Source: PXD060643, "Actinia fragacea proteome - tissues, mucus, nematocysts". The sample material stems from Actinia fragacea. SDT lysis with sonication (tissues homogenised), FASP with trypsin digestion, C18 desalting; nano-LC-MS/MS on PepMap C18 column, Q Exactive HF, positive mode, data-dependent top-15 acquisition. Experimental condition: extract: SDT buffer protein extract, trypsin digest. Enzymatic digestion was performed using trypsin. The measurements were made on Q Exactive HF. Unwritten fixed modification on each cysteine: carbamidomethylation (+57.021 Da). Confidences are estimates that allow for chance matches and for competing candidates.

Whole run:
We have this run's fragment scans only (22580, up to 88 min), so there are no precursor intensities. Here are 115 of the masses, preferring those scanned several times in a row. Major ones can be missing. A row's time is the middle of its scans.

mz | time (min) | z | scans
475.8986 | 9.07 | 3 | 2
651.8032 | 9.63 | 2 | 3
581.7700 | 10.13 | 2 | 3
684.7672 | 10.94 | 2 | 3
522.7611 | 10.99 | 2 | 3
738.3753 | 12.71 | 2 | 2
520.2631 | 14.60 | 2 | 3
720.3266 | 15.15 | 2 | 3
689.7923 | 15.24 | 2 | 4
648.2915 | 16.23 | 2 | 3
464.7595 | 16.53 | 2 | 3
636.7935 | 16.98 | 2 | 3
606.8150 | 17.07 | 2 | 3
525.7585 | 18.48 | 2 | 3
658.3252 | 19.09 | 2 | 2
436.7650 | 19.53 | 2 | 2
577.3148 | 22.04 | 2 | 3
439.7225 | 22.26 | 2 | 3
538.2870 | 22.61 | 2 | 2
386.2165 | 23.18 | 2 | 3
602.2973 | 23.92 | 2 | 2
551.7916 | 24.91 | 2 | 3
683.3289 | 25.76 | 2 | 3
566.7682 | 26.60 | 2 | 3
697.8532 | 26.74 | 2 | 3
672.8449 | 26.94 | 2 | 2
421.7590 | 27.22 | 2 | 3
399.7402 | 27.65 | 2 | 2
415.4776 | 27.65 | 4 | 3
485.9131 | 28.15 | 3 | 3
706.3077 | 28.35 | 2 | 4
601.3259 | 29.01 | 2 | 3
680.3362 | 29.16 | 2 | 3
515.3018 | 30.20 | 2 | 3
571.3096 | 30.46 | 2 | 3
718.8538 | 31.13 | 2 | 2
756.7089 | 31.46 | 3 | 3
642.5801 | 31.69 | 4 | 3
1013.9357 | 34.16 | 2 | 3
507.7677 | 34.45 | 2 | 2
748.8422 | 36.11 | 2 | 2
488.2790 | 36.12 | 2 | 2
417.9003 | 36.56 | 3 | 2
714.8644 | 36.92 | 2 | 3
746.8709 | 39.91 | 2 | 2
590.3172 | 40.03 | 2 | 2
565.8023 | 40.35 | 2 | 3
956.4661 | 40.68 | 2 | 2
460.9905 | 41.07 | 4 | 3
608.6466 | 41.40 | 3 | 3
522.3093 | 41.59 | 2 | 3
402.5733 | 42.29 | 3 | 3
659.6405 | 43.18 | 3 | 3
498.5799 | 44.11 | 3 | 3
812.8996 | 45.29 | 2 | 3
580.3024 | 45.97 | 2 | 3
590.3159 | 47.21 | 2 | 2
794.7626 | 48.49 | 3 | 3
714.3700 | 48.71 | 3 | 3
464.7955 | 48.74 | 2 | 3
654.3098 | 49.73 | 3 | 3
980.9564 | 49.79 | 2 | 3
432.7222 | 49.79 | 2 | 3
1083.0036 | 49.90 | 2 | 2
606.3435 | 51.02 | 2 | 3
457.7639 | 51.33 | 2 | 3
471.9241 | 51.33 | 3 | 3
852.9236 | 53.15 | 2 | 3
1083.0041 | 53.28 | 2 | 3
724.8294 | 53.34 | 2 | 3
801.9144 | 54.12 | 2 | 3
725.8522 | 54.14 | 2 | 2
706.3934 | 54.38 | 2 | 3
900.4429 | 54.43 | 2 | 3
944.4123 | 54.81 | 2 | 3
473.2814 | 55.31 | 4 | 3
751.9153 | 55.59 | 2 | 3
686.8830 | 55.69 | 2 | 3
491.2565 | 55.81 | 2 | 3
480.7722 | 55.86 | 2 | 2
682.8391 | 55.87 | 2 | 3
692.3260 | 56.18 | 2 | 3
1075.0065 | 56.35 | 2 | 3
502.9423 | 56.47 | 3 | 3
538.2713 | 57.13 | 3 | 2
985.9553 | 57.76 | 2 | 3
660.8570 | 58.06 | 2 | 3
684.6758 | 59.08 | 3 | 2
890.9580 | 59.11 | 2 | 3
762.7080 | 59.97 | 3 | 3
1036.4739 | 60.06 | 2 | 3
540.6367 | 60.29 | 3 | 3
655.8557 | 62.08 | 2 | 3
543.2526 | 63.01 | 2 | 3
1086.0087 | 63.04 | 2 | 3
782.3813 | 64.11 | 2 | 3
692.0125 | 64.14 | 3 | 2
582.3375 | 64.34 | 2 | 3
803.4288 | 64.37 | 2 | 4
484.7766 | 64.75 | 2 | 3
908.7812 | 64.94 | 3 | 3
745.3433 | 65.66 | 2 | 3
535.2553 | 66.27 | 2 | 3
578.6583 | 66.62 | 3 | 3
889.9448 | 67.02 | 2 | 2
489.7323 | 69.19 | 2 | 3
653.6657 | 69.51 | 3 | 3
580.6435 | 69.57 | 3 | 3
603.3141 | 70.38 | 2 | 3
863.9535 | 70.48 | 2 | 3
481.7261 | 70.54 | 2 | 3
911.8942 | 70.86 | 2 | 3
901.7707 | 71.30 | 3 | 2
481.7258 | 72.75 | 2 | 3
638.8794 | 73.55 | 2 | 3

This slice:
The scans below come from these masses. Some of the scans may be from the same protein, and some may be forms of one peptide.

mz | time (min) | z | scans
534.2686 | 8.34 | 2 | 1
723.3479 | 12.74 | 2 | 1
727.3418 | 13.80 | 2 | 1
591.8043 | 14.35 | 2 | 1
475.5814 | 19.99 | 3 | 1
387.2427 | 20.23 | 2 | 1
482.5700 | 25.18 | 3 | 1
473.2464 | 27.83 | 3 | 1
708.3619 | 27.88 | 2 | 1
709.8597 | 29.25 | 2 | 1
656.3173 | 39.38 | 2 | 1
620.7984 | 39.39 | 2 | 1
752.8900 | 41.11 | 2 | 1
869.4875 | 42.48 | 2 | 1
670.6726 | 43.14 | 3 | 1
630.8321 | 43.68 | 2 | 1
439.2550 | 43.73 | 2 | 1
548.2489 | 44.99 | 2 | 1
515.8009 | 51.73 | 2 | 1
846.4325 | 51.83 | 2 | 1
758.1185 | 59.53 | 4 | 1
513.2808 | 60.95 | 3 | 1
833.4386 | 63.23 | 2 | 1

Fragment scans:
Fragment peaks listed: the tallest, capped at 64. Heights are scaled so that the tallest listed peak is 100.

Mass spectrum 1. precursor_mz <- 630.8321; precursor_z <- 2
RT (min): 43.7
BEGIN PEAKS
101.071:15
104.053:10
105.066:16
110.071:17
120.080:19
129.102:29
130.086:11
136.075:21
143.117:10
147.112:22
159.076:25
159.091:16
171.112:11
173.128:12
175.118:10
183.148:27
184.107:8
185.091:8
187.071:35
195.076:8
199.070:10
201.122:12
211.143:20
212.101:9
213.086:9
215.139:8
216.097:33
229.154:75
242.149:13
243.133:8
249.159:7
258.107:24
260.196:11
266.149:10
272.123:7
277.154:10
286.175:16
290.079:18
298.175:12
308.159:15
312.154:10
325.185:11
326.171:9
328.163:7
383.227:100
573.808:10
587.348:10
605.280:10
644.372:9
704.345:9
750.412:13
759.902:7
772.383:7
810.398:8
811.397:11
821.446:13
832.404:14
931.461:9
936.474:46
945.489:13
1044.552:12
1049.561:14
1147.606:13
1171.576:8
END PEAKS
Annotated peaks: y1 +K (147.11) | y2 +L (260.20) | y5 +NNV (587.35) | y6 +Y (750.41) | y7 +A (821.45) | y8 +D (936.47) | y9 +I (1049.56) | y10^2+ +P (573.81) | b2 +NP (212.10) | b3 +I (325.19) | y1-H2O (129.10) | y1-NH3 (130.09) | b2-NH3 (195.08) | b3-NH3 (308.16) | a2 (184.11) | int. PID (326.17) | int. NNV (328.16) | immonium Y (136.08)
Best candidate: NPIDAYNNVLK 0.99
Source protein: Vacuolar protein sorting-associated protein 35 (LOC116306444, A0A6P8IYX6, Actinia tenebrosa)

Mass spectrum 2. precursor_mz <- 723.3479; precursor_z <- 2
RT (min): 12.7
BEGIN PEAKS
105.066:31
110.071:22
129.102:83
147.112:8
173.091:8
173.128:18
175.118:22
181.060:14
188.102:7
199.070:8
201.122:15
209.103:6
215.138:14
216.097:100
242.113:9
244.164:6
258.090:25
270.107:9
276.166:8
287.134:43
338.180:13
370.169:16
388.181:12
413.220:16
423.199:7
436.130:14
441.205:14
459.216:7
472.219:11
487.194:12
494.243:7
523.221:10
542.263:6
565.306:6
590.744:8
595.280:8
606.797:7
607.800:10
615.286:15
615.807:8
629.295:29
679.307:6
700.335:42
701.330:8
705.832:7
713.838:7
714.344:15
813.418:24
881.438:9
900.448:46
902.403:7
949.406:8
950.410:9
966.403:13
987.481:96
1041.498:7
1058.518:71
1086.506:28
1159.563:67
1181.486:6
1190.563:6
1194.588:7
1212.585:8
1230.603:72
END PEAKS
Annotated peaks: y1 +R (175.12) | y2 +T (276.17) | y3 +H (413.22) | y4 +E (542.26) | y5 +S (629.30) | y6 +A (700.34) | y7 +L (813.42) | y8 +S (900.45) | y9 +S (987.48) | y9^2+ (494.24) | y10 +A (1058.52) | y11 +T (1159.56) | y12 +A (1230.60) | y12^2+ (615.81) | b2 +SQ (216.10) | b3 +A (287.13) | b4 +T (388.18) | b5 +A (459.22) | y10-NH3 (1041.50) | y12-H2O (1212.59) | y12-H2O^2+ (606.80) | b2-NH3 (199.07) | b3-NH3 (270.11) | b4-H2O (370.17) | b5-H2O (441.21) | a2 (188.10) | precursor-H2O^2+ (714.34) | int. AT (173.09) | int. SL-CO (173.13) | int. SL (201.12) | immonium H (110.07)
Best candidate: SQATASSLASEHTR 0.90
Source protein: Intraflagellar transport protein 74 homolog (LOC116293061, A0A6P8HMR9, Actinia tenebrosa)

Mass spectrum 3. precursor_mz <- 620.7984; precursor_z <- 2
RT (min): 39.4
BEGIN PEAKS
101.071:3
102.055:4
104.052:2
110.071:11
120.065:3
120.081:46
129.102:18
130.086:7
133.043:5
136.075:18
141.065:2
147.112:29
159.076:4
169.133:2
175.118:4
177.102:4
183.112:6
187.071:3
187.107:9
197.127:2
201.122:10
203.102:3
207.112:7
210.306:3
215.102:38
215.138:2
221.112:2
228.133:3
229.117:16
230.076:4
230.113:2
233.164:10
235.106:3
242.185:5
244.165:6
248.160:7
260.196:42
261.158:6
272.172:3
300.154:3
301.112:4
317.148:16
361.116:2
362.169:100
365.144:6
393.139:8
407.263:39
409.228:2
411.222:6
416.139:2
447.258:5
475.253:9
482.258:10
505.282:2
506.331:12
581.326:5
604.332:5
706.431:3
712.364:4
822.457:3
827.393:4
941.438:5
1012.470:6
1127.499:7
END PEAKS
Annotated peaks: y1 +K (147.11) | y2 +T (248.16) | y3 +Y (411.22) | y4 +A (482.26) | y5 +V (581.33) | y6 +M (712.36) | y7 +D (827.39) | y8 +N (941.44) | y9 +A (1012.47) | y10 +D (1127.50) | b2 +ID (229.12) | b3 +A (300.15) | y1-H2O (129.10) | y1-NH3 (130.09) | a2 (201.12) | int. DAN (301.11) | int. NDM (361.12) | int. DAND (416.14) | immonium M (104.05) | immonium Y (136.08)
Best candidate: IDANDMVAYTK 0.99
Source protein: Deoxynucleoside triphosphate triphosphohydrolase SAMHD1-like (LOC116299487, A0A6P8I7M4, Actinia tenebrosa)

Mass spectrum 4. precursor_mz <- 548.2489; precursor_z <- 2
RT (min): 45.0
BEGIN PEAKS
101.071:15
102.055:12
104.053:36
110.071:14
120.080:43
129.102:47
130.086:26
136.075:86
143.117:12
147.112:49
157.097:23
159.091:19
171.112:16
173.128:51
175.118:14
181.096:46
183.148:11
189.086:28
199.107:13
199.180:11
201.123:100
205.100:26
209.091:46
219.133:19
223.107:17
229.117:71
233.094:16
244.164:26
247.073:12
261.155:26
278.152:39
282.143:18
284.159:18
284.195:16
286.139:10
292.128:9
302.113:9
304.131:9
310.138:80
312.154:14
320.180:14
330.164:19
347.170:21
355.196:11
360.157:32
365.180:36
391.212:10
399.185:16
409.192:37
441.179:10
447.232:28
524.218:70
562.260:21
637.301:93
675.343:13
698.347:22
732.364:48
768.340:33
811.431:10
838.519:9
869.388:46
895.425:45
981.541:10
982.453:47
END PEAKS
Annotated peaks: y1 +K (147.11) | y2 +M (278.15) | y3 +M (409.19) | y4 +D (524.22) | y5 +I (637.30) | y6 +M (768.34) | y7 +T (869.39) | y1-H2O (129.10) | y1-NH3 (130.09) | b2-H2O (209.09) | b3-H2O (310.14) | b4-H2O (441.18) | a1 (102.06) | a2 (199.11) | int. MID (360.16) | immonium M (104.05)
Best candidate: EPTMIDMMK 0.99
Source protein: Deoxynucleoside triphosphate triphosphohydrolase SAMHD1-like (LOC116299487, A0A6P8I7M4, Actinia tenebrosa)

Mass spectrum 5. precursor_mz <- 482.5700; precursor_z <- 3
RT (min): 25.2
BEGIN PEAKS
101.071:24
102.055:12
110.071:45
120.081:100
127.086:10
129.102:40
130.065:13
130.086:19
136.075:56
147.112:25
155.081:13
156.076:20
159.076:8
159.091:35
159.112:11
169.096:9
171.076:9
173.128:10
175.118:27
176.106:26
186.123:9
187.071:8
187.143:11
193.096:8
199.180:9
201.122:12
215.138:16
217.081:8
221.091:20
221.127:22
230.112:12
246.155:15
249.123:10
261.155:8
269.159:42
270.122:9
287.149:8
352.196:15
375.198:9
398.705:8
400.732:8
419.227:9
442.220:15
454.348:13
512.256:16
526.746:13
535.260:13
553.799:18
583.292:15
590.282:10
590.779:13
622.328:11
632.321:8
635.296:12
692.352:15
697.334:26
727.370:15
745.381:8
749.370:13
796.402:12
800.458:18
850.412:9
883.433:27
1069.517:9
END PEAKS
Annotated peaks: y1 +R (175.12) | y2 +A (246.16) | y3 +E (375.20) | y4 +H (512.26) | y5 +A (583.29) | y6 +N (697.33) | y7 +V (796.40) | y7^2+ (398.71) | y8 +S (883.43) | y8^2+ (442.22) | y9 +W (1069.52) | y9^2+ (535.26) | b2 +FT (249.12) | y9-NH3^2+ (526.75) | y10-H2O^2+ (590.28) | y10-NH3^2+ (590.78) | a2 (221.13) | int. TQ (230.11) | immonium Q (101.07) | immonium E (102.06) | immonium H (110.07) | immonium F (120.08) | immonium W (159.09)
Best candidate: FTQWSVNAHEAR 0.99
Source protein: Uncharacterized protein LOC116305672 (LOC116305672, A0A6P8IWP5, Actinia tenebrosa)

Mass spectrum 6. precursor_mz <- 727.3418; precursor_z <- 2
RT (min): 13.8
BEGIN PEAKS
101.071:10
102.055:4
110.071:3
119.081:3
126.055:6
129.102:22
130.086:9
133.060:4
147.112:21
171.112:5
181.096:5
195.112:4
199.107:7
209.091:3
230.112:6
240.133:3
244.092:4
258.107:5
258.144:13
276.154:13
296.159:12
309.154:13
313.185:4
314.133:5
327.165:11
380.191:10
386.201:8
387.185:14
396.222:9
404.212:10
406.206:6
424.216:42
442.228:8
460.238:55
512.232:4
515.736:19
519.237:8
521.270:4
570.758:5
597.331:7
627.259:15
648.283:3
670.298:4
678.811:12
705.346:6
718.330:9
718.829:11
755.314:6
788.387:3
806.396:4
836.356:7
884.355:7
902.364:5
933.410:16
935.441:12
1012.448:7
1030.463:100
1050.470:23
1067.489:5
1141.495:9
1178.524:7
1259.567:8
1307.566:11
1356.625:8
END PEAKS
Annotated peaks: y1 +K (147.11) | y2 +E (276.15) | y3 +Q (404.21) | y4 +D (519.24) | y5 +E (648.28) | y7 +ST (836.36) | y8 +P (933.41) | y9 +P (1030.46) | y9^2+ (515.74) | y11 +TQ (1259.57) | y12 +P (1356.63) | y12^2+ (678.81) | b2 +PP (195.11) | b3 +T (296.16) | b4 +Q (424.22) | b5 +P (521.27) | b7 +PS (705.35) | b8 +T (806.40) | b9 +E (935.44) | b10 +D (1050.47) | b11 +Q (1178.52) | b12 +E (1307.57) | y1-H2O (129.10) | y1-NH3 (130.09) | y2-H2O (258.14) | y3-H2O (386.20) | y3-NH3 (387.19) | y9-H2O (1012.45) | y10-NH3 (1141.50) | y10-H2O^2+ (570.76) | y12-NH3^2+ (670.30) | b4-H2O (406.21) | b8-H2O (788.39) | a4 (396.22) | precursor-H2O^2+ (718.33) | precursor-NH3^2+ (718.83) | int. PT-CO (171.11) | int. PT-H2O (181.10) | int. PT (199.11) | int. TQ (230.11) | int. DQ (244.09) | int. QE (258.11) | int. PTQ-H2O (309.15) | int. PTQ (327.17) | int. PPSTE (512.23) | int. PPSTED (627.26) | immonium Q (101.07) | immonium E (102.06)
Best candidate: PPTQPPSTEDQEK 0.99
Source protein: Vacuolar protein sorting-associated protein 35 (LOC116306444, A0A6P8IYX6, Actinia tenebrosa)

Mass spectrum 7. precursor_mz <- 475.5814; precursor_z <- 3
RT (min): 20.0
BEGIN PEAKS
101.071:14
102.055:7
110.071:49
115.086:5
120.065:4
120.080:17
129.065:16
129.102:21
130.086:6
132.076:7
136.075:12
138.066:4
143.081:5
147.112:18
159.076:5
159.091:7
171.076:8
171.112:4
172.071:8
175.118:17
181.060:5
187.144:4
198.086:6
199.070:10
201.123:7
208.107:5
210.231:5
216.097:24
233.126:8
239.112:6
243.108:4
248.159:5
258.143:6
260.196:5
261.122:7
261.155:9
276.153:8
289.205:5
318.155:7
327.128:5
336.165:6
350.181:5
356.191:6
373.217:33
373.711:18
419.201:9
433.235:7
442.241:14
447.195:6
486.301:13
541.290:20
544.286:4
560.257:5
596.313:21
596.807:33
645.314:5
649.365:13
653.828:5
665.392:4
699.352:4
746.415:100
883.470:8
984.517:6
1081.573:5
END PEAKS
Annotated peaks: y1 +R (175.12) | y3 +PT (373.22) | y4 +L (486.30) | y5 +Y (649.37) | y6 +P (746.42) | y6^2+ (373.71) | y7 +H (883.47) | y7^2+ (442.24) | y8 +T (984.52) | y9 +P (1081.57) | y9^2+ (541.29) | b2 +TN (216.10) | y3-NH3 (356.19) | y7-H2O^2+ (433.24) | y10-H2O^2+ (596.31) | y10-NH3^2+ (596.81) | y11-NH3^2+ (653.83) | b2-H2O (198.09) | b2-NH3 (199.07) | b3-NH3 (327.13) | int. PY-CO (233.13) | int. TH (239.11) | int. NQ (243.11) | int. PY (261.12) | int. PTH-H2O (318.16) | int. PTH (336.17) | immonium Q (101.07) | immonium H (110.07) | immonium Y (136.08)
Best candidate: TNQPTHPYLPTR 0.99
Source protein: Uncharacterized protein LOC116305672 (LOC116305672, A0A6P8IWP5, Actinia tenebrosa)

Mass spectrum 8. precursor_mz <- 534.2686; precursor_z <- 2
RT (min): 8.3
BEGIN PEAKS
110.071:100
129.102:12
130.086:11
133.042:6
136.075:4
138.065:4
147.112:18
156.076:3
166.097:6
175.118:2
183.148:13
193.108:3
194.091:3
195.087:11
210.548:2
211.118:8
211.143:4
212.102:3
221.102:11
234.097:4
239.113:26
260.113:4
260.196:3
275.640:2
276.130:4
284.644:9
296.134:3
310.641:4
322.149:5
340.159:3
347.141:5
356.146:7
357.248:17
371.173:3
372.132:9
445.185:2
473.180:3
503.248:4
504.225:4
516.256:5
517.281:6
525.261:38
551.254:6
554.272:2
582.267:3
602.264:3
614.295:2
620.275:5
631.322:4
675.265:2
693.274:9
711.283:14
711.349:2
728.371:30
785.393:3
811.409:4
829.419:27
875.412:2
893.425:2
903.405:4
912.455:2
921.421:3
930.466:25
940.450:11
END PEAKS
Annotated peaks: y1 +K (147.11) | y2 +I (260.20) | y3 +P (357.25) | y4 +C (517.28) | y5 +N (631.32) | y6 +P (728.37) | y7 +T (829.42) | y8 +T (930.47) | b2 +HT (239.11) | b3 +T (340.16) | b5 +PN (551.25) | b5^2+ (276.13) | b6 +C (711.28) | b6^2+ (356.15) | b8 +PI (921.42) | y1-H2O (129.10) | y1-NH3 (130.09) | y5-NH3 (614.30) | y6-NH3 (711.35) | y7-H2O (811.41) | y8-H2O (912.46) | b2-H2O (221.10) | b3-H2O (322.15) | b6-H2O (693.27) | b6-H2O^2+ (347.14) | b8-H2O (903.41) | a2 (211.12) | a8 (893.43) | precursor-H2O^2+ (525.26) | int. PI-CO (183.15) | int. PI (211.14) | int. PN (212.10) | int. CPI (371.17) | int. PNC (372.13) | int. TPNC (473.18) | int. PNCPI (582.27) | immonium H (110.07) | immonium C(cam) (133.04)
Best candidate: HTTPNCPIK 0.99
Source protein: Uncharacterized protein LOC116305672 (LOC116305672, A0A6P8IWP5, Actinia tenebrosa)

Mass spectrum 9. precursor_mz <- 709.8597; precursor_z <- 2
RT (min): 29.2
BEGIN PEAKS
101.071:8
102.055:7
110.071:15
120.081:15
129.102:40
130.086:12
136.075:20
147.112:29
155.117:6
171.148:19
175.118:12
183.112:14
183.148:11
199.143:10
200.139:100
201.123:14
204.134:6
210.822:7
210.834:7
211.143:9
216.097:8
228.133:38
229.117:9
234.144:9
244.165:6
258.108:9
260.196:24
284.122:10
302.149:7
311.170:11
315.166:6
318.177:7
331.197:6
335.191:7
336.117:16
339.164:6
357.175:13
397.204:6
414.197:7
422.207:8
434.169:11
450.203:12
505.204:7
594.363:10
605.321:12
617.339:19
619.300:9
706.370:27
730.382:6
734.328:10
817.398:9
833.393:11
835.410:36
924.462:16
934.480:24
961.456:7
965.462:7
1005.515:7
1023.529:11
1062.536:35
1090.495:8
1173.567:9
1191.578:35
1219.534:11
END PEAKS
Annotated peaks: -
Best candidate: none found

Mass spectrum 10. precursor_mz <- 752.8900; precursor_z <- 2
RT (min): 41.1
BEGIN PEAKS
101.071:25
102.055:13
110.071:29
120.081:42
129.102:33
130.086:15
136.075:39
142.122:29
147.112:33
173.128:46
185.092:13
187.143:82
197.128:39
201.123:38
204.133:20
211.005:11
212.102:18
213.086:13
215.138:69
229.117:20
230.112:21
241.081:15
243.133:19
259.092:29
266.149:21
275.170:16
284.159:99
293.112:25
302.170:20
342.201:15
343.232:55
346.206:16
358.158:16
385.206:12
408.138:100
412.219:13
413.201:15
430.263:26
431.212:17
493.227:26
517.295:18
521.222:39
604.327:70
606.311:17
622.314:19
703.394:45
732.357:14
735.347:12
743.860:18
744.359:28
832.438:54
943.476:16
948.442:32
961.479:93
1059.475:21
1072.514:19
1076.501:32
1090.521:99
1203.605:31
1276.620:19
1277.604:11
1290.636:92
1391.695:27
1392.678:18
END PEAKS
Annotated peaks: y1 +K (147.11) | y3 +PV (343.23) | y4 +S (430.26) | y5 +S (517.30) | y6 +S (604.33) | y7 +V (703.39) | y8 +E (832.44) | y9 +E (961.48) | y10 +E (1090.52) | y11 +L (1203.61) | y12 +S (1290.64) | y13 +T (1391.70) | b2 +IT (215.14) | b3 +S (302.17) | y1-H2O (129.10) | y1-NH3 (130.09) | y9-H2O (943.48) | y10-H2O (1072.51) | b2-H2O (197.13) | b3-H2O (284.16) | a2 (187.14) | int. SL-CO (173.13) | int. SP (185.09) | int. SL (201.12) | int. EV (229.12) | int. EE-H2O (241.08) | int. LE (243.13) | int. EE (259.09) | int. EEV (358.16) | int. TSLE (431.21) | immonium E (102.06)
Best candidate: ITSLEEEVSSSPVK 0.99
Source protein: Intraflagellar transport protein 74 homolog (LOC116293061, A0A6P8HMR9, Actinia tenebrosa)

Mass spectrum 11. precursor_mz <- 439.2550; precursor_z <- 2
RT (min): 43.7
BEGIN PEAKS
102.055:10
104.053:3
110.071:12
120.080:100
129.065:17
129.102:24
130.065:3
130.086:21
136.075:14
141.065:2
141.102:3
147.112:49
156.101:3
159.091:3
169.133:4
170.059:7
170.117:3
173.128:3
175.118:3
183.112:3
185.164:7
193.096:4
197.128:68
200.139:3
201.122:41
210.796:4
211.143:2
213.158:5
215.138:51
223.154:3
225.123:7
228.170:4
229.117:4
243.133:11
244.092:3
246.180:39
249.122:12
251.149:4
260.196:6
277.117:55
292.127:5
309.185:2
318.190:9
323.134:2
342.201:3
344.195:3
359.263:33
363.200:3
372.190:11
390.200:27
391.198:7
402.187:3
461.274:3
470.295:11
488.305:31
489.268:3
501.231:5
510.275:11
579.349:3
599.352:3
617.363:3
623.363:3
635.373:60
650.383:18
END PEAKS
Annotated peaks: -
Best candidate: not identified

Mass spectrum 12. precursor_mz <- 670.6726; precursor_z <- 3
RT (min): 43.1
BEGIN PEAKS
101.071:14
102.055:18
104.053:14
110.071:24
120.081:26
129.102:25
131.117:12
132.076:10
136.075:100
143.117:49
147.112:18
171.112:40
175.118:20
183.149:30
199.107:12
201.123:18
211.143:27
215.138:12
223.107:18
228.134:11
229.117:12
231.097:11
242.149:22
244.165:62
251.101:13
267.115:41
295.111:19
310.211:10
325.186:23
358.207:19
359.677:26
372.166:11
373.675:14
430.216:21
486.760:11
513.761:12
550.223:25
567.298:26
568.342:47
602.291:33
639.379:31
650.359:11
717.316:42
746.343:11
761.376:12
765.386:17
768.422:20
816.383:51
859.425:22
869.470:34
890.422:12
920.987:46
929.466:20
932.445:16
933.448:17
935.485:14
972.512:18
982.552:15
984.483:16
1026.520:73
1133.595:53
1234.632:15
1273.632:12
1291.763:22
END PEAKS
Annotated peaks: y1 +R (175.12) | y4 +YYT (602.29) | y5 +D (717.32) | y6 +V (816.38) | y7 +L (929.47) | y8 +P (1026.52) | y8^2+ (513.76) | b2 +LQ (242.15) | b9 (984.48) | int. PLV (310.21) | int. AYH (372.17) | immonium Q (101.07) | immonium H (110.07) | immonium Y (136.08)
Best candidate: LQAYHAQTAPLVDYYTR 0.90
Source protein: Adenylate kinase (LOC116301898, A0A6P8IJK9, Actinia tenebrosa)

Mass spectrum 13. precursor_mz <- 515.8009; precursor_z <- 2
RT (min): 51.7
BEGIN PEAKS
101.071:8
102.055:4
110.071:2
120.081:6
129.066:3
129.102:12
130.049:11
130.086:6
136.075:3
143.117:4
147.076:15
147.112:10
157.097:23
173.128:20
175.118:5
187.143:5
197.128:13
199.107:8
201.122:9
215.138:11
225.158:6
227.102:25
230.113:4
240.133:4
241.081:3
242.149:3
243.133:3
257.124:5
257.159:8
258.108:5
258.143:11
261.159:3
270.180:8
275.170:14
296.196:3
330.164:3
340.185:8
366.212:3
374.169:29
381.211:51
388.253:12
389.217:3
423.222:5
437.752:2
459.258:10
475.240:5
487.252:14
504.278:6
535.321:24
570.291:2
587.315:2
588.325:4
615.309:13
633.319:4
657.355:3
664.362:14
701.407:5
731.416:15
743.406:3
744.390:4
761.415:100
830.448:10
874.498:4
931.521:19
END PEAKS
Annotated peaks: y1 +K (147.11) | y2 +Q (275.17) | y3 +L (388.25) | y4 +F (535.32) | y5 +E (664.36) | y6 +P (761.42) | y6^2+ (381.21) | y7 +L (874.50) | y7^2+ (437.75) | y8 +G (931.52) | b2 +VG (157.10) | b3 +L (270.18) | y1-NH3 (130.09) | y2-H2O (257.16) | y2-NH3 (258.14) | y6-H2O (743.41) | y6-NH3 (744.39) | a2 (129.10) | int. PE-CO (199.11) | int. PE (227.10) | int. LQ (242.15) | int. FL (261.16) | int. LPE (340.19) | int. PEF (374.17) | int. FLQ (389.22) | int. LPEF (487.25) | int. PEFLQ (615.31) | immonium Q (101.07) | immonium E (102.06) | immonium F (120.08)
Best candidate: VGLPEFLQK 0.99
Source protein: Uncharacterized protein LOC116305672 (LOC116305672, A0A6P8IWP5, Actinia tenebrosa)

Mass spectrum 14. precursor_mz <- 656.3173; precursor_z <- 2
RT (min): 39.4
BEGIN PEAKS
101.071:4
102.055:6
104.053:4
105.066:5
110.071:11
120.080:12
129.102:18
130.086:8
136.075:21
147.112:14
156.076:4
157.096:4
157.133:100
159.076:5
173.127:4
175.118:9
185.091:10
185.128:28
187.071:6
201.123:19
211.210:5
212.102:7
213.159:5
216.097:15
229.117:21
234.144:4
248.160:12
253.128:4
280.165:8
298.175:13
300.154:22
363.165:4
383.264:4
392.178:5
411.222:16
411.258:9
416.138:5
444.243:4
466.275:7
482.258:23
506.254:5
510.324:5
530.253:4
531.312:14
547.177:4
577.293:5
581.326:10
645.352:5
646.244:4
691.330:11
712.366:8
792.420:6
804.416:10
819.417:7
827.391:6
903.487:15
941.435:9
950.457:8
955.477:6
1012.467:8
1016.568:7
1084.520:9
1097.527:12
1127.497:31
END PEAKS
Compared with scan 3, the neutral mass is about 71.04 Da heavier. Shared peaks include scan 3's y3, y4, y5, y6, y7, y8, y9 and y10. Shifted by that mass: that scan's b2 to 300.15 (b3 here).
Annotated peaks: y1 +K (147.11) | y2 +T (248.16) | y3 +Y (411.22) | y4 +A (482.26) | y5 +V (581.33) | y6 +M (712.37) | y7 +D (827.39) | y8 +N (941.44) | y9 +A (1012.47) | y10 +D (1127.50) | b2 +AI (185.13) | b3 +D (300.15) | y1-H2O (129.10) | y1-NH3 (130.09) | a2 (157.13) | int. DA-CO (159.08) | int. DA (187.07) | int. ID-CO (201.12) | int. ID (229.12) | int. DAND (416.14) | immonium M (104.05) | immonium Y (136.08)
Best candidate: AIDANDMVAYTK 0.99
Source protein: Deoxynucleoside triphosphate triphosphohydrolase SAMHD1-like (LOC116299487, A0A6P8I7M4, Actinia tenebrosa)

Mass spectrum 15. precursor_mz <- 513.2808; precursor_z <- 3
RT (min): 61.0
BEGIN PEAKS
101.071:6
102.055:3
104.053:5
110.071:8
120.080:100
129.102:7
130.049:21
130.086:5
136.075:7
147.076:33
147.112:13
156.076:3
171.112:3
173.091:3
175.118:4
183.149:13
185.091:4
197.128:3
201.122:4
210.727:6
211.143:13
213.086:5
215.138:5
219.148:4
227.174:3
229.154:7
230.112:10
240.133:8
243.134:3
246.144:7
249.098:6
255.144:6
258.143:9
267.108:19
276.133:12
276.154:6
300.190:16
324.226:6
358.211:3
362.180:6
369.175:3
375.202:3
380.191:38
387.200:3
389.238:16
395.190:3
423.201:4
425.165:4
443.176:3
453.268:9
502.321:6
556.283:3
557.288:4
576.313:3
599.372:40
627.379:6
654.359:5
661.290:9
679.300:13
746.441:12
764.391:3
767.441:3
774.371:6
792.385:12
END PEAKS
Annotated peaks: y1 +K (147.11) | y2 +E (276.15) | y3 +L (389.24) | y4 +I (502.32) | y5 +P (599.37) | y5^2+ (300.19) | y6 +F (746.44) | b2 +EH (267.11) | b3 +I (380.19) | b6 +PDS (679.30) | b7 +L (792.39) | y1-H2O (129.10) | y1-NH3 (130.09) | y2-H2O (258.14) | b2-H2O (249.10) | b3-H2O (362.18) | b6-H2O (661.29) | b7-H2O (774.37) | a1 (102.06) | a7 (764.39) | int. IP-CO (183.15) | int. PD-CO (185.09) | int. SL (201.12) | int. IP (211.14) | int. PD (213.09) | int. LE-CO (215.14) | int. IL (227.17) | int. LE (243.13) | int. PIL (324.23) | int. LFP (358.21) | int. PILE (453.27) | immonium H (110.07) | immonium F (120.08)
Best candidate: EHIPDSLFPILEK 0.99
Source protein: Uncharacterized protein LOC116290211 (LOC116290211, A0A6P8H9E5, Actinia tenebrosa)

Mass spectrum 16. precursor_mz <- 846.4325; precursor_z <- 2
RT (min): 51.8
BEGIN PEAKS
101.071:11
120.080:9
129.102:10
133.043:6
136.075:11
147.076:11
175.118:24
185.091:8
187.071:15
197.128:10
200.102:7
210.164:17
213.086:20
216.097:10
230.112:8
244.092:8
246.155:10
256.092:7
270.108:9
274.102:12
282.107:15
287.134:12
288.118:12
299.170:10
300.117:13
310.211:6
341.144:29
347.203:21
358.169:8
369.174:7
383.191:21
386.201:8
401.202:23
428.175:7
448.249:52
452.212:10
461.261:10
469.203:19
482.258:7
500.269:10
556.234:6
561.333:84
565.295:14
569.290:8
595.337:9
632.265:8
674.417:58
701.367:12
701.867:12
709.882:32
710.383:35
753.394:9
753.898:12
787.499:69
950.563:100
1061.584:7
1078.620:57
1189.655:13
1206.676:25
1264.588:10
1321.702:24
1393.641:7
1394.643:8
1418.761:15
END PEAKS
Annotated peaks: y1 +R (175.12) | y2 +A (246.16) | y3 +T (347.20) | y4 +T (448.25) | y5 +L (561.33) | y6 +I (674.42) | y7 +L (787.50) | y8 +Y (950.56) | y9 +Q (1078.62) | y10 +Q (1206.68) | y11 +D (1321.70) | y12 +P (1418.76) | y12^2+ (709.88) | y13^2+ +S (753.39) | b2 +AN[Deamidated] (187.07) | b3 +S (274.10) | y9-NH3 (1061.58) | y10-NH3 (1189.66) | y12-NH3^2+ (701.37) | b3-H2O (256.09) | int. SP (185.09) | int. PD (213.09) | int. DQ-CO (216.10) | int. DQ (244.09) | int. N[Deamidated]SP-H2O (282.11) | int. N[Deamidated]SP (300.12) | int. PDQ (341.14) | int. SPDQ (428.18) | int. PDQQ (469.20) | int. PDQQY (632.27) | immonium Q (101.07) | immonium Y (136.08) | y12-NH3^2+ iso1 (701.87) | y12^2+ iso1 (710.38) | y13^2+ iso1 (753.90)
Best candidate: AN[Deamidated]SPDQQYLILTTAR 0.98
Source protein: Vacuolar protein sorting-associated protein 35 (LOC116306444, A0A6P8IYX6, Actinia tenebrosa)

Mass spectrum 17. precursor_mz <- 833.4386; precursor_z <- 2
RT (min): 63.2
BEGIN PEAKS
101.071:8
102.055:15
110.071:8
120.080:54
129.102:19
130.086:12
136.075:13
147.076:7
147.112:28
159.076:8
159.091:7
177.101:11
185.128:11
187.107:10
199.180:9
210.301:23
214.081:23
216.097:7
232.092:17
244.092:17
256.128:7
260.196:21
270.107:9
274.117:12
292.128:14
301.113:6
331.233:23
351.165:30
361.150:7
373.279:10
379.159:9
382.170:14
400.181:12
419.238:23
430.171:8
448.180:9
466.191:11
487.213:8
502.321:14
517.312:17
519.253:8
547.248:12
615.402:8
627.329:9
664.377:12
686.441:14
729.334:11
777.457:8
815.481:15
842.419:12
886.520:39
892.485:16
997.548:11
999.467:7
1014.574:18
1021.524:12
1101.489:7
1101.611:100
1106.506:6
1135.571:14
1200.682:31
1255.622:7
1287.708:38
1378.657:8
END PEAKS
Annotated peaks: y1 +K (147.11) | y2 +I (260.20) | y3 +L (373.28) | y4 +E (502.32) | y5 +L (615.40) | y6 +A (686.44) | y7 +E (815.48) | y8 +A (886.52) | y9 +Q (1014.57) | y10 +S (1101.61) | y11 +V (1200.68) | y12 +S (1287.71) | b3 +SSG (232.09) | b4 +F (379.16) | b5 +S (466.19) | y1-H2O (129.10) | y1-NH3 (130.09) | y9-NH3 (997.55) | b3-H2O (214.08) | b4-H2O (361.15) | b5-H2O (448.18) | b6-H2O (547.25) | a2 (147.08) | a4 (351.17) | int. AL (185.13) | int. SV (187.11) | int. SQ (216.10) | int. SGF-H2O (274.12) | int. SGF (292.13) | int. QAEA (400.18) | immonium Q (101.07) | immonium E (102.06) | immonium F (120.08)
Best candidate: SSGFSVSQAEALELIK 0.99
Source protein: Profilin (LOC116300304, A0A6P8IC35, Actinia tenebrosa)

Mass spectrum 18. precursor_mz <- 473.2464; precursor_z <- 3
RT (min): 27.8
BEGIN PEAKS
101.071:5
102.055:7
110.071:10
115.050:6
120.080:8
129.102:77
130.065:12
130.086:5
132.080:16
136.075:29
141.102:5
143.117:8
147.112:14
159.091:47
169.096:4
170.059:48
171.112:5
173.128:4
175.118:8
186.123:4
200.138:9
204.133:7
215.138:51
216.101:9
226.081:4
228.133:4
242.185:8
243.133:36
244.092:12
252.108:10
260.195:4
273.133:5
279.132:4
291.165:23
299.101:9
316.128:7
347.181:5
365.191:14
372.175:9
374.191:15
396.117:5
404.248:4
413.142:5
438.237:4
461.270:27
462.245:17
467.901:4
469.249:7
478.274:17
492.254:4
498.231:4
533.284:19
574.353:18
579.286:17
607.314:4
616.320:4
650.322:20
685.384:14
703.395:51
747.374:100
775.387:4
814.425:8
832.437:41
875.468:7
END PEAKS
Annotated peaks: y1 +R (175.12) | y4 +GMV (462.25) | y5 +A (533.28) | y8 +GGQ (775.39) | b2 +HN (252.11) | b3 +L (365.19) | b4 +I (478.27) | b3-H2O (347.18) | immonium Q (101.07) | immonium H (110.07) | immonium Y (136.08)
Best candidate: HNLIYGGQAGMVR as its M+2 isotope 0.90
Source protein: Uncharacterized protein LOC116305672 (LOC116305672, A0A6P8IWP5, Actinia tenebrosa)

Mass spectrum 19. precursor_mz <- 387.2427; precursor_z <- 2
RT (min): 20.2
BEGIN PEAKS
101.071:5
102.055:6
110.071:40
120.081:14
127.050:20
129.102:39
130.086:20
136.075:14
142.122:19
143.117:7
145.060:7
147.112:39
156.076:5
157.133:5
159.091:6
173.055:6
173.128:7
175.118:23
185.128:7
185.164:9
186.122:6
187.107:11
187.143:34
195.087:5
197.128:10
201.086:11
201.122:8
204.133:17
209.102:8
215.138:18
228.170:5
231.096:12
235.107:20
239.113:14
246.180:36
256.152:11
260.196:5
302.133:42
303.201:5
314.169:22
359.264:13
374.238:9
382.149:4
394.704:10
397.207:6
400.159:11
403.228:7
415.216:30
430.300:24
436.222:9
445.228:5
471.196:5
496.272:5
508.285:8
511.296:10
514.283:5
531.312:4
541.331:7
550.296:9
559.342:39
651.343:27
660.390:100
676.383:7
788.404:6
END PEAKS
Annotated peaks: y1 +K (147.11) | y2 +V (246.18) | y3 +L (359.26) | y4 +A (430.30) | y5 +E (559.34) | y6 +T (660.39) | b2 +IT (215.14) | b4 +EA (415.22) | y1-H2O (129.10) | y1-NH3 (130.09) | y2-H2O (228.17) | y5-H2O (541.33) | b2-H2O (197.13) | b4-H2O (397.21) | a2 (187.14) | int. TEA (302.13) | int. EAL (314.17) | immonium E (102.06)
Best candidate: ITEALVK 0.99
Source protein: Deoxynucleoside triphosphate triphosphohydrolase SAMHD1-like (LOC116299487, A0A6P8I7M4, Actinia tenebrosa)

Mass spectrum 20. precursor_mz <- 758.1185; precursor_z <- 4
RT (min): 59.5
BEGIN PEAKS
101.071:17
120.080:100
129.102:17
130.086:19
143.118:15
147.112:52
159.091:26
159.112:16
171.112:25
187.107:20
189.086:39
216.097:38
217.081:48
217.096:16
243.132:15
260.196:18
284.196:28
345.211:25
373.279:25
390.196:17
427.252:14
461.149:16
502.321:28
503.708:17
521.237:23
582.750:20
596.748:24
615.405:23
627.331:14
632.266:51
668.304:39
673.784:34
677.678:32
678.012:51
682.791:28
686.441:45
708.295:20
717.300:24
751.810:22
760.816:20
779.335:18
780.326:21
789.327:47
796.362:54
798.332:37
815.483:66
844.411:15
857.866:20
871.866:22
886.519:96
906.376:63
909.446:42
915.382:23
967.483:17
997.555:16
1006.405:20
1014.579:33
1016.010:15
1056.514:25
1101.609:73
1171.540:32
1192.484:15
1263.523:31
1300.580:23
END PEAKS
Against scan 17, the neutral mass is about 1363.58 Da heavier. Shared peaks include that scan's y3, y4, y5, y6, y7, y8, y9 and y10.
Annotated peaks: y1 +K (147.11) | y2 +I (260.20) | y3 +L (373.28) | y4 +E (502.32) | y5 +L (615.41) | y6 +A (686.44) | y7 +E (815.48) | y8 +A (886.52) | y9 +Q (1014.58) | y10 +S (1101.61) | b10 (1006.41) | b10^2+ (503.71) | b11 +W (1192.48) | b11^2+ (596.75) | b12 +A (1263.52) | b12^2+ (632.27) | b13^2+ +T (682.79) | b16^2+ +SSG (798.33) | b17^2+ +F (871.87) | b18^2+ +S (915.38) | y1-H2O (129.10) | y1-NH3 (130.09) | y9-NH3 (997.56) | b13-H2O^2+ (673.78) | b14-H2O^2+ (717.30) | b15-H2O^2+ (760.82) | b16-H2O^2+ (789.33) | b18-H2O^2+ (906.38) | int. SV-CO (159.11) | int. SV (187.11) | int. TS (189.09) | int. SQ (216.10) | int. LE (243.13) | int. ALEL (427.25) | immonium Q (101.07) | immonium F (120.08) | immonium W (159.09)
Best candidate: AAIHGHDGSCWATSSGFSVSQAEALELIK 0.99
Source protein: Profilin (LOC116300304, A0A6P8IC35, Actinia tenebrosa)
Further peaks fit a co-eluting peptide: SEEDFIQFMNEK, 2+, precursor 758.83. Ions: b2 (217.08) | y3 (390.20) | b4 (461.15) | y4 (521.24) | y5 (668.30) | y6 (796.36) | y7 (909.45) | y8 (1056.51) | y9 (1171.54) | y10 (1300.58)

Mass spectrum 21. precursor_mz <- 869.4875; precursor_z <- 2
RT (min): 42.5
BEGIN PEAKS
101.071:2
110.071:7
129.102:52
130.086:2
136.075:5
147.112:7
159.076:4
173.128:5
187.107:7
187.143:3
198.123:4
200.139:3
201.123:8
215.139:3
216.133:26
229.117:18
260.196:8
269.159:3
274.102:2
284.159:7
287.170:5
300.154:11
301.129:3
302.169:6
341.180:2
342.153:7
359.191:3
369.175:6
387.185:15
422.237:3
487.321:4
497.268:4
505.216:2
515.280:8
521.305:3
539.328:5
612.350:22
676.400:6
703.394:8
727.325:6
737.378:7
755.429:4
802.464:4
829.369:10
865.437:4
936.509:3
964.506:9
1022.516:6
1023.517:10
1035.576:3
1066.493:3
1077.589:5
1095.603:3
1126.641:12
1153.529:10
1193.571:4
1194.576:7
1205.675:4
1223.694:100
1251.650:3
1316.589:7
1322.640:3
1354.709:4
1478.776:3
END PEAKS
Annotated peaks: y1 +K (147.11) | y2 +L (260.20) | y4 +QV (487.32) | y6 +TD (703.39) | y7 +V (802.46) | y10 +PNL (1126.64) | y11 +P (1223.69) | y11^2+ (612.35) | y12^2+ +K (676.40) | y14^2+ +AS (755.43) | b2 +ID (229.12) | b3 +A (300.15) | b4 +S (387.19) | b5 +K (515.28) | b9 (936.51) | b10 +V (1035.58) | b12 +TD (1251.65) | b14 +QV (1478.78) | y1-H2O (129.10) | y1-NH3 (130.09) | y11-H2O (1205.68) | b4-H2O (369.18) | b5-H2O (497.27) | a2 (201.12) | a4 (359.19) | int. AS (159.08) | int. SK-H2O (198.12) | int. SK (216.13) | int. ASK-H2O (269.16) | int. DAS (274.10) | int. ASK (287.17) | int. PPNL (422.24) | int. PPNLV (521.31) | immonium Q (101.07)
Best candidate: IDASKPPNLVTDQVLK 0.99
Source protein: Adenylate kinase (LOC116301898, A0A6P8IJK9, Actinia tenebrosa)

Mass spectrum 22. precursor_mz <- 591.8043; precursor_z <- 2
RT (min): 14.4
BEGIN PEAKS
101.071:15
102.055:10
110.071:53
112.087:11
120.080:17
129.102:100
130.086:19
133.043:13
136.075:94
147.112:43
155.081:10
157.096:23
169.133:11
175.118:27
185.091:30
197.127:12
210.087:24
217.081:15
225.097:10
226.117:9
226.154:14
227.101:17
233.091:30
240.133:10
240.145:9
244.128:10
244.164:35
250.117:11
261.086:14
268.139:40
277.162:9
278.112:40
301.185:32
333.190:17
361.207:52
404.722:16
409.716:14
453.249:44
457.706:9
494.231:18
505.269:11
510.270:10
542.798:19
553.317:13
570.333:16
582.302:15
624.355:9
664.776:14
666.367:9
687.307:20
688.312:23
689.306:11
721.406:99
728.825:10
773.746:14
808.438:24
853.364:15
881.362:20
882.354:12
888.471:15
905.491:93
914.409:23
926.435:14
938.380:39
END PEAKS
Annotated peaks: y1 +R (175.12) | y4 +HLQ (553.32) | y5 +A (624.36) | y6 +P (721.41) | y6^2+ (361.21) | y7 +S (808.44) | y7^2+ (404.72) | y8 +P (905.49) | y8^2+ (453.25) | y9^2+ +N (510.27) | b2 +YN (278.11) | y8-NH3 (888.47) | b2-NH3 (261.09) | a2 (250.12) | immonium Q (101.07) | immonium H (110.07) | immonium R-NH3 (112.09) | immonium Y (136.08)
Best candidate: YNPSPAHLQR 0.99
Source protein: Uncharacterized protein LOC116305672 (LOC116305672, A0A6P8IWP5, Actinia tenebrosa)

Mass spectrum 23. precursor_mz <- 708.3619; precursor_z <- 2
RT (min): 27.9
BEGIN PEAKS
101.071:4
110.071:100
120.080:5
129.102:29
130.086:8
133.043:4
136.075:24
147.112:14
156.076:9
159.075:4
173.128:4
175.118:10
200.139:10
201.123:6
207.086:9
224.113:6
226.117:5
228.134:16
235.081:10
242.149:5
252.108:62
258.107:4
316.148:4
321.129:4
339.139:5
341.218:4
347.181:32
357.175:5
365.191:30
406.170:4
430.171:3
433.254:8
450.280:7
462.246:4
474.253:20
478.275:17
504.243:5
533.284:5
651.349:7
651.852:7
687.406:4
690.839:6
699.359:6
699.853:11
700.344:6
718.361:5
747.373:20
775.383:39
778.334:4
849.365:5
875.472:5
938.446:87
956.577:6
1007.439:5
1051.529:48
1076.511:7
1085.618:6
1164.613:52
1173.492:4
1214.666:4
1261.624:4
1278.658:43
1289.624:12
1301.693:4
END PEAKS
Annotated peaks: y1 +R (175.12) | y4 +GMV (462.25) | y5 +A (533.28) | y7 +GQ (718.36) | y8 +G (775.38) | y9 +Y (938.45) | y10 +I (1051.53) | y11 +L (1164.61) | y12 +N (1278.66) | b2 +HN (252.11) | b3 +L (365.19) | b4 +I (478.28) | y12-NH3 (1261.62) | b2-NH3 (235.08) | b3-H2O (347.18) | a2 (224.11) | a4 (450.28) | precursor-H2O^2+ (699.36) | precursor-NH3^2+ (699.85) | int. NL-CO (200.14) | int. NL (228.13) | int. NLI (341.22) | int. YGGQ (406.17) | immonium Q (101.07) | immonium H (110.07) | immonium Y (136.08)
Best candidate: HNLIYGGQAGMVR 0.99
Source protein: Uncharacterized protein LOC116305672 (LOC116305672, A0A6P8IWP5, Actinia tenebrosa)

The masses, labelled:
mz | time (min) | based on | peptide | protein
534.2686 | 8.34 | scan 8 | HTTPNCPIK | Uncharacterized protein LOC116305672 (A0A6P8IWP5)
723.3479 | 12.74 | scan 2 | SQATASSLASEHTR | Intraflagellar transport protein 74 homolog (A0A6P8HMR9)
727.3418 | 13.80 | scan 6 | PPTQPPSTEDQEK | Vacuolar protein sorting-associated protein 35 (A0A6P8IYX6)
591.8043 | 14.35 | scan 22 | YNPSPAHLQR | Uncharacterized protein LOC116305672 (A0A6P8IWP5)
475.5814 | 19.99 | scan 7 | TNQPTHPYLPTR | Uncharacterized protein LOC116305672 (A0A6P8IWP5)
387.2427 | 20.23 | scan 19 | ITEALVK | Deoxynucleoside triphosphate triphosphohydrolase SAMHD1-like (A0A6P8I7M4)
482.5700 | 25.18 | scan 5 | FTQWSVNAHEAR | Uncharacterized protein LOC116305672 (A0A6P8IWP5)
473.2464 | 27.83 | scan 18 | HNLIYGGQAGMVR as its M+2 isotope | Uncharacterized protein LOC116305672 (A0A6P8IWP5)
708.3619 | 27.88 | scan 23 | HNLIYGGQAGMVR | Uncharacterized protein LOC116305672 (A0A6P8IWP5)
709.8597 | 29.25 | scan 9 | not assigned | -
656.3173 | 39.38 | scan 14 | AIDANDMVAYTK | Deoxynucleoside triphosphate triphosphohydrolase SAMHD1-like (A0A6P8I7M4)
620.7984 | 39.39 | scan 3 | IDANDMVAYTK | Deoxynucleoside triphosphate triphosphohydrolase SAMHD1-like (A0A6P8I7M4)
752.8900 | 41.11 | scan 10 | ITSLEEEVSSSPVK | Intraflagellar transport protein 74 homolog (A0A6P8HMR9)
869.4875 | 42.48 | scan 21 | IDASKPPNLVTDQVLK | Adenylate kinase (A0A6P8IJK9)
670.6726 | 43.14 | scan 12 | LQAYHAQTAPLVDYYTR | Adenylate kinase (A0A6P8IJK9)
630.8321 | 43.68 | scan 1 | NPIDAYNNVLK | Vacuolar protein sorting-associated protein 35 (A0A6P8IYX6)
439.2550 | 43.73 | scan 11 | not assigned | -
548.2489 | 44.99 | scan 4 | EPTMIDMMK | Deoxynucleoside triphosphate triphosphohydrolase SAMHD1-like (A0A6P8I7M4)
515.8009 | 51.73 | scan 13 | VGLPEFLQK | Uncharacterized protein LOC116305672 (A0A6P8IWP5)
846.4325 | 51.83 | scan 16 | AN[Deamidated]SPDQQYLILTTAR | Vacuolar protein sorting-associated protein 35 (A0A6P8IYX6)
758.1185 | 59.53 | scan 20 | AAIHGHDGSCWATSSGFSVSQAEALELIK | Profilin (A0A6P8IC35)
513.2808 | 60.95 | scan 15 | EHIPDSLFPILEK | Uncharacterized protein LOC116290211 (A0A6P8H9E5)
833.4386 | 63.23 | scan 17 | SSGFSVSQAEALELIK | Profilin (A0A6P8IC35)

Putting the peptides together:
- Scans 1, 6 and 16: 3 peptides of Vacuolar protein sorting-associated protein 35 (LOC116306444, A0A6P8IYX6, Actinia tenebrosa). These scans cover residues 2-14, 406-416 and 502-516 of its 798 residues.
- Scans 2 and 10: 2 peptides of Intraflagellar transport protein 74 homolog (LOC116293061, A0A6P8HMR9, Actinia tenebrosa). These scans cover residues 235-248 and 412-425 of its 574 residues.
- Scans 3, 4, 14 and 19: 4 peptides of Deoxynucleoside triphosphate triphosphohydrolase SAMHD1-like (LOC116299487, A0A6P8I7M4, Actinia tenebrosa). These scans cover residues 57-63, 83-94 and 228-236 of its 260 residues.
- Scans 5, 7, 8, 13, 18, 22 and 23: 6 peptides of Uncharacterized protein LOC116305672 (LOC116305672, A0A6P8IWP5, Actinia tenebrosa). These scans cover residues 57-65, 96-105, 212-224, 338-349, 487-495 and 535-546 of its 765 residues.
- Scans 12 and 21: 2 peptides of Adenylate kinase (LOC116301898, A0A6P8IJK9, Actinia tenebrosa). These scans cover residues 211-227 and 234-249 of its 263 residues.
- Scans 17 and 20: 2 peptides of Profilin (LOC116300304, A0A6P8IC35, Actinia tenebrosa). These scans cover residues 20-48 of its 127 residues.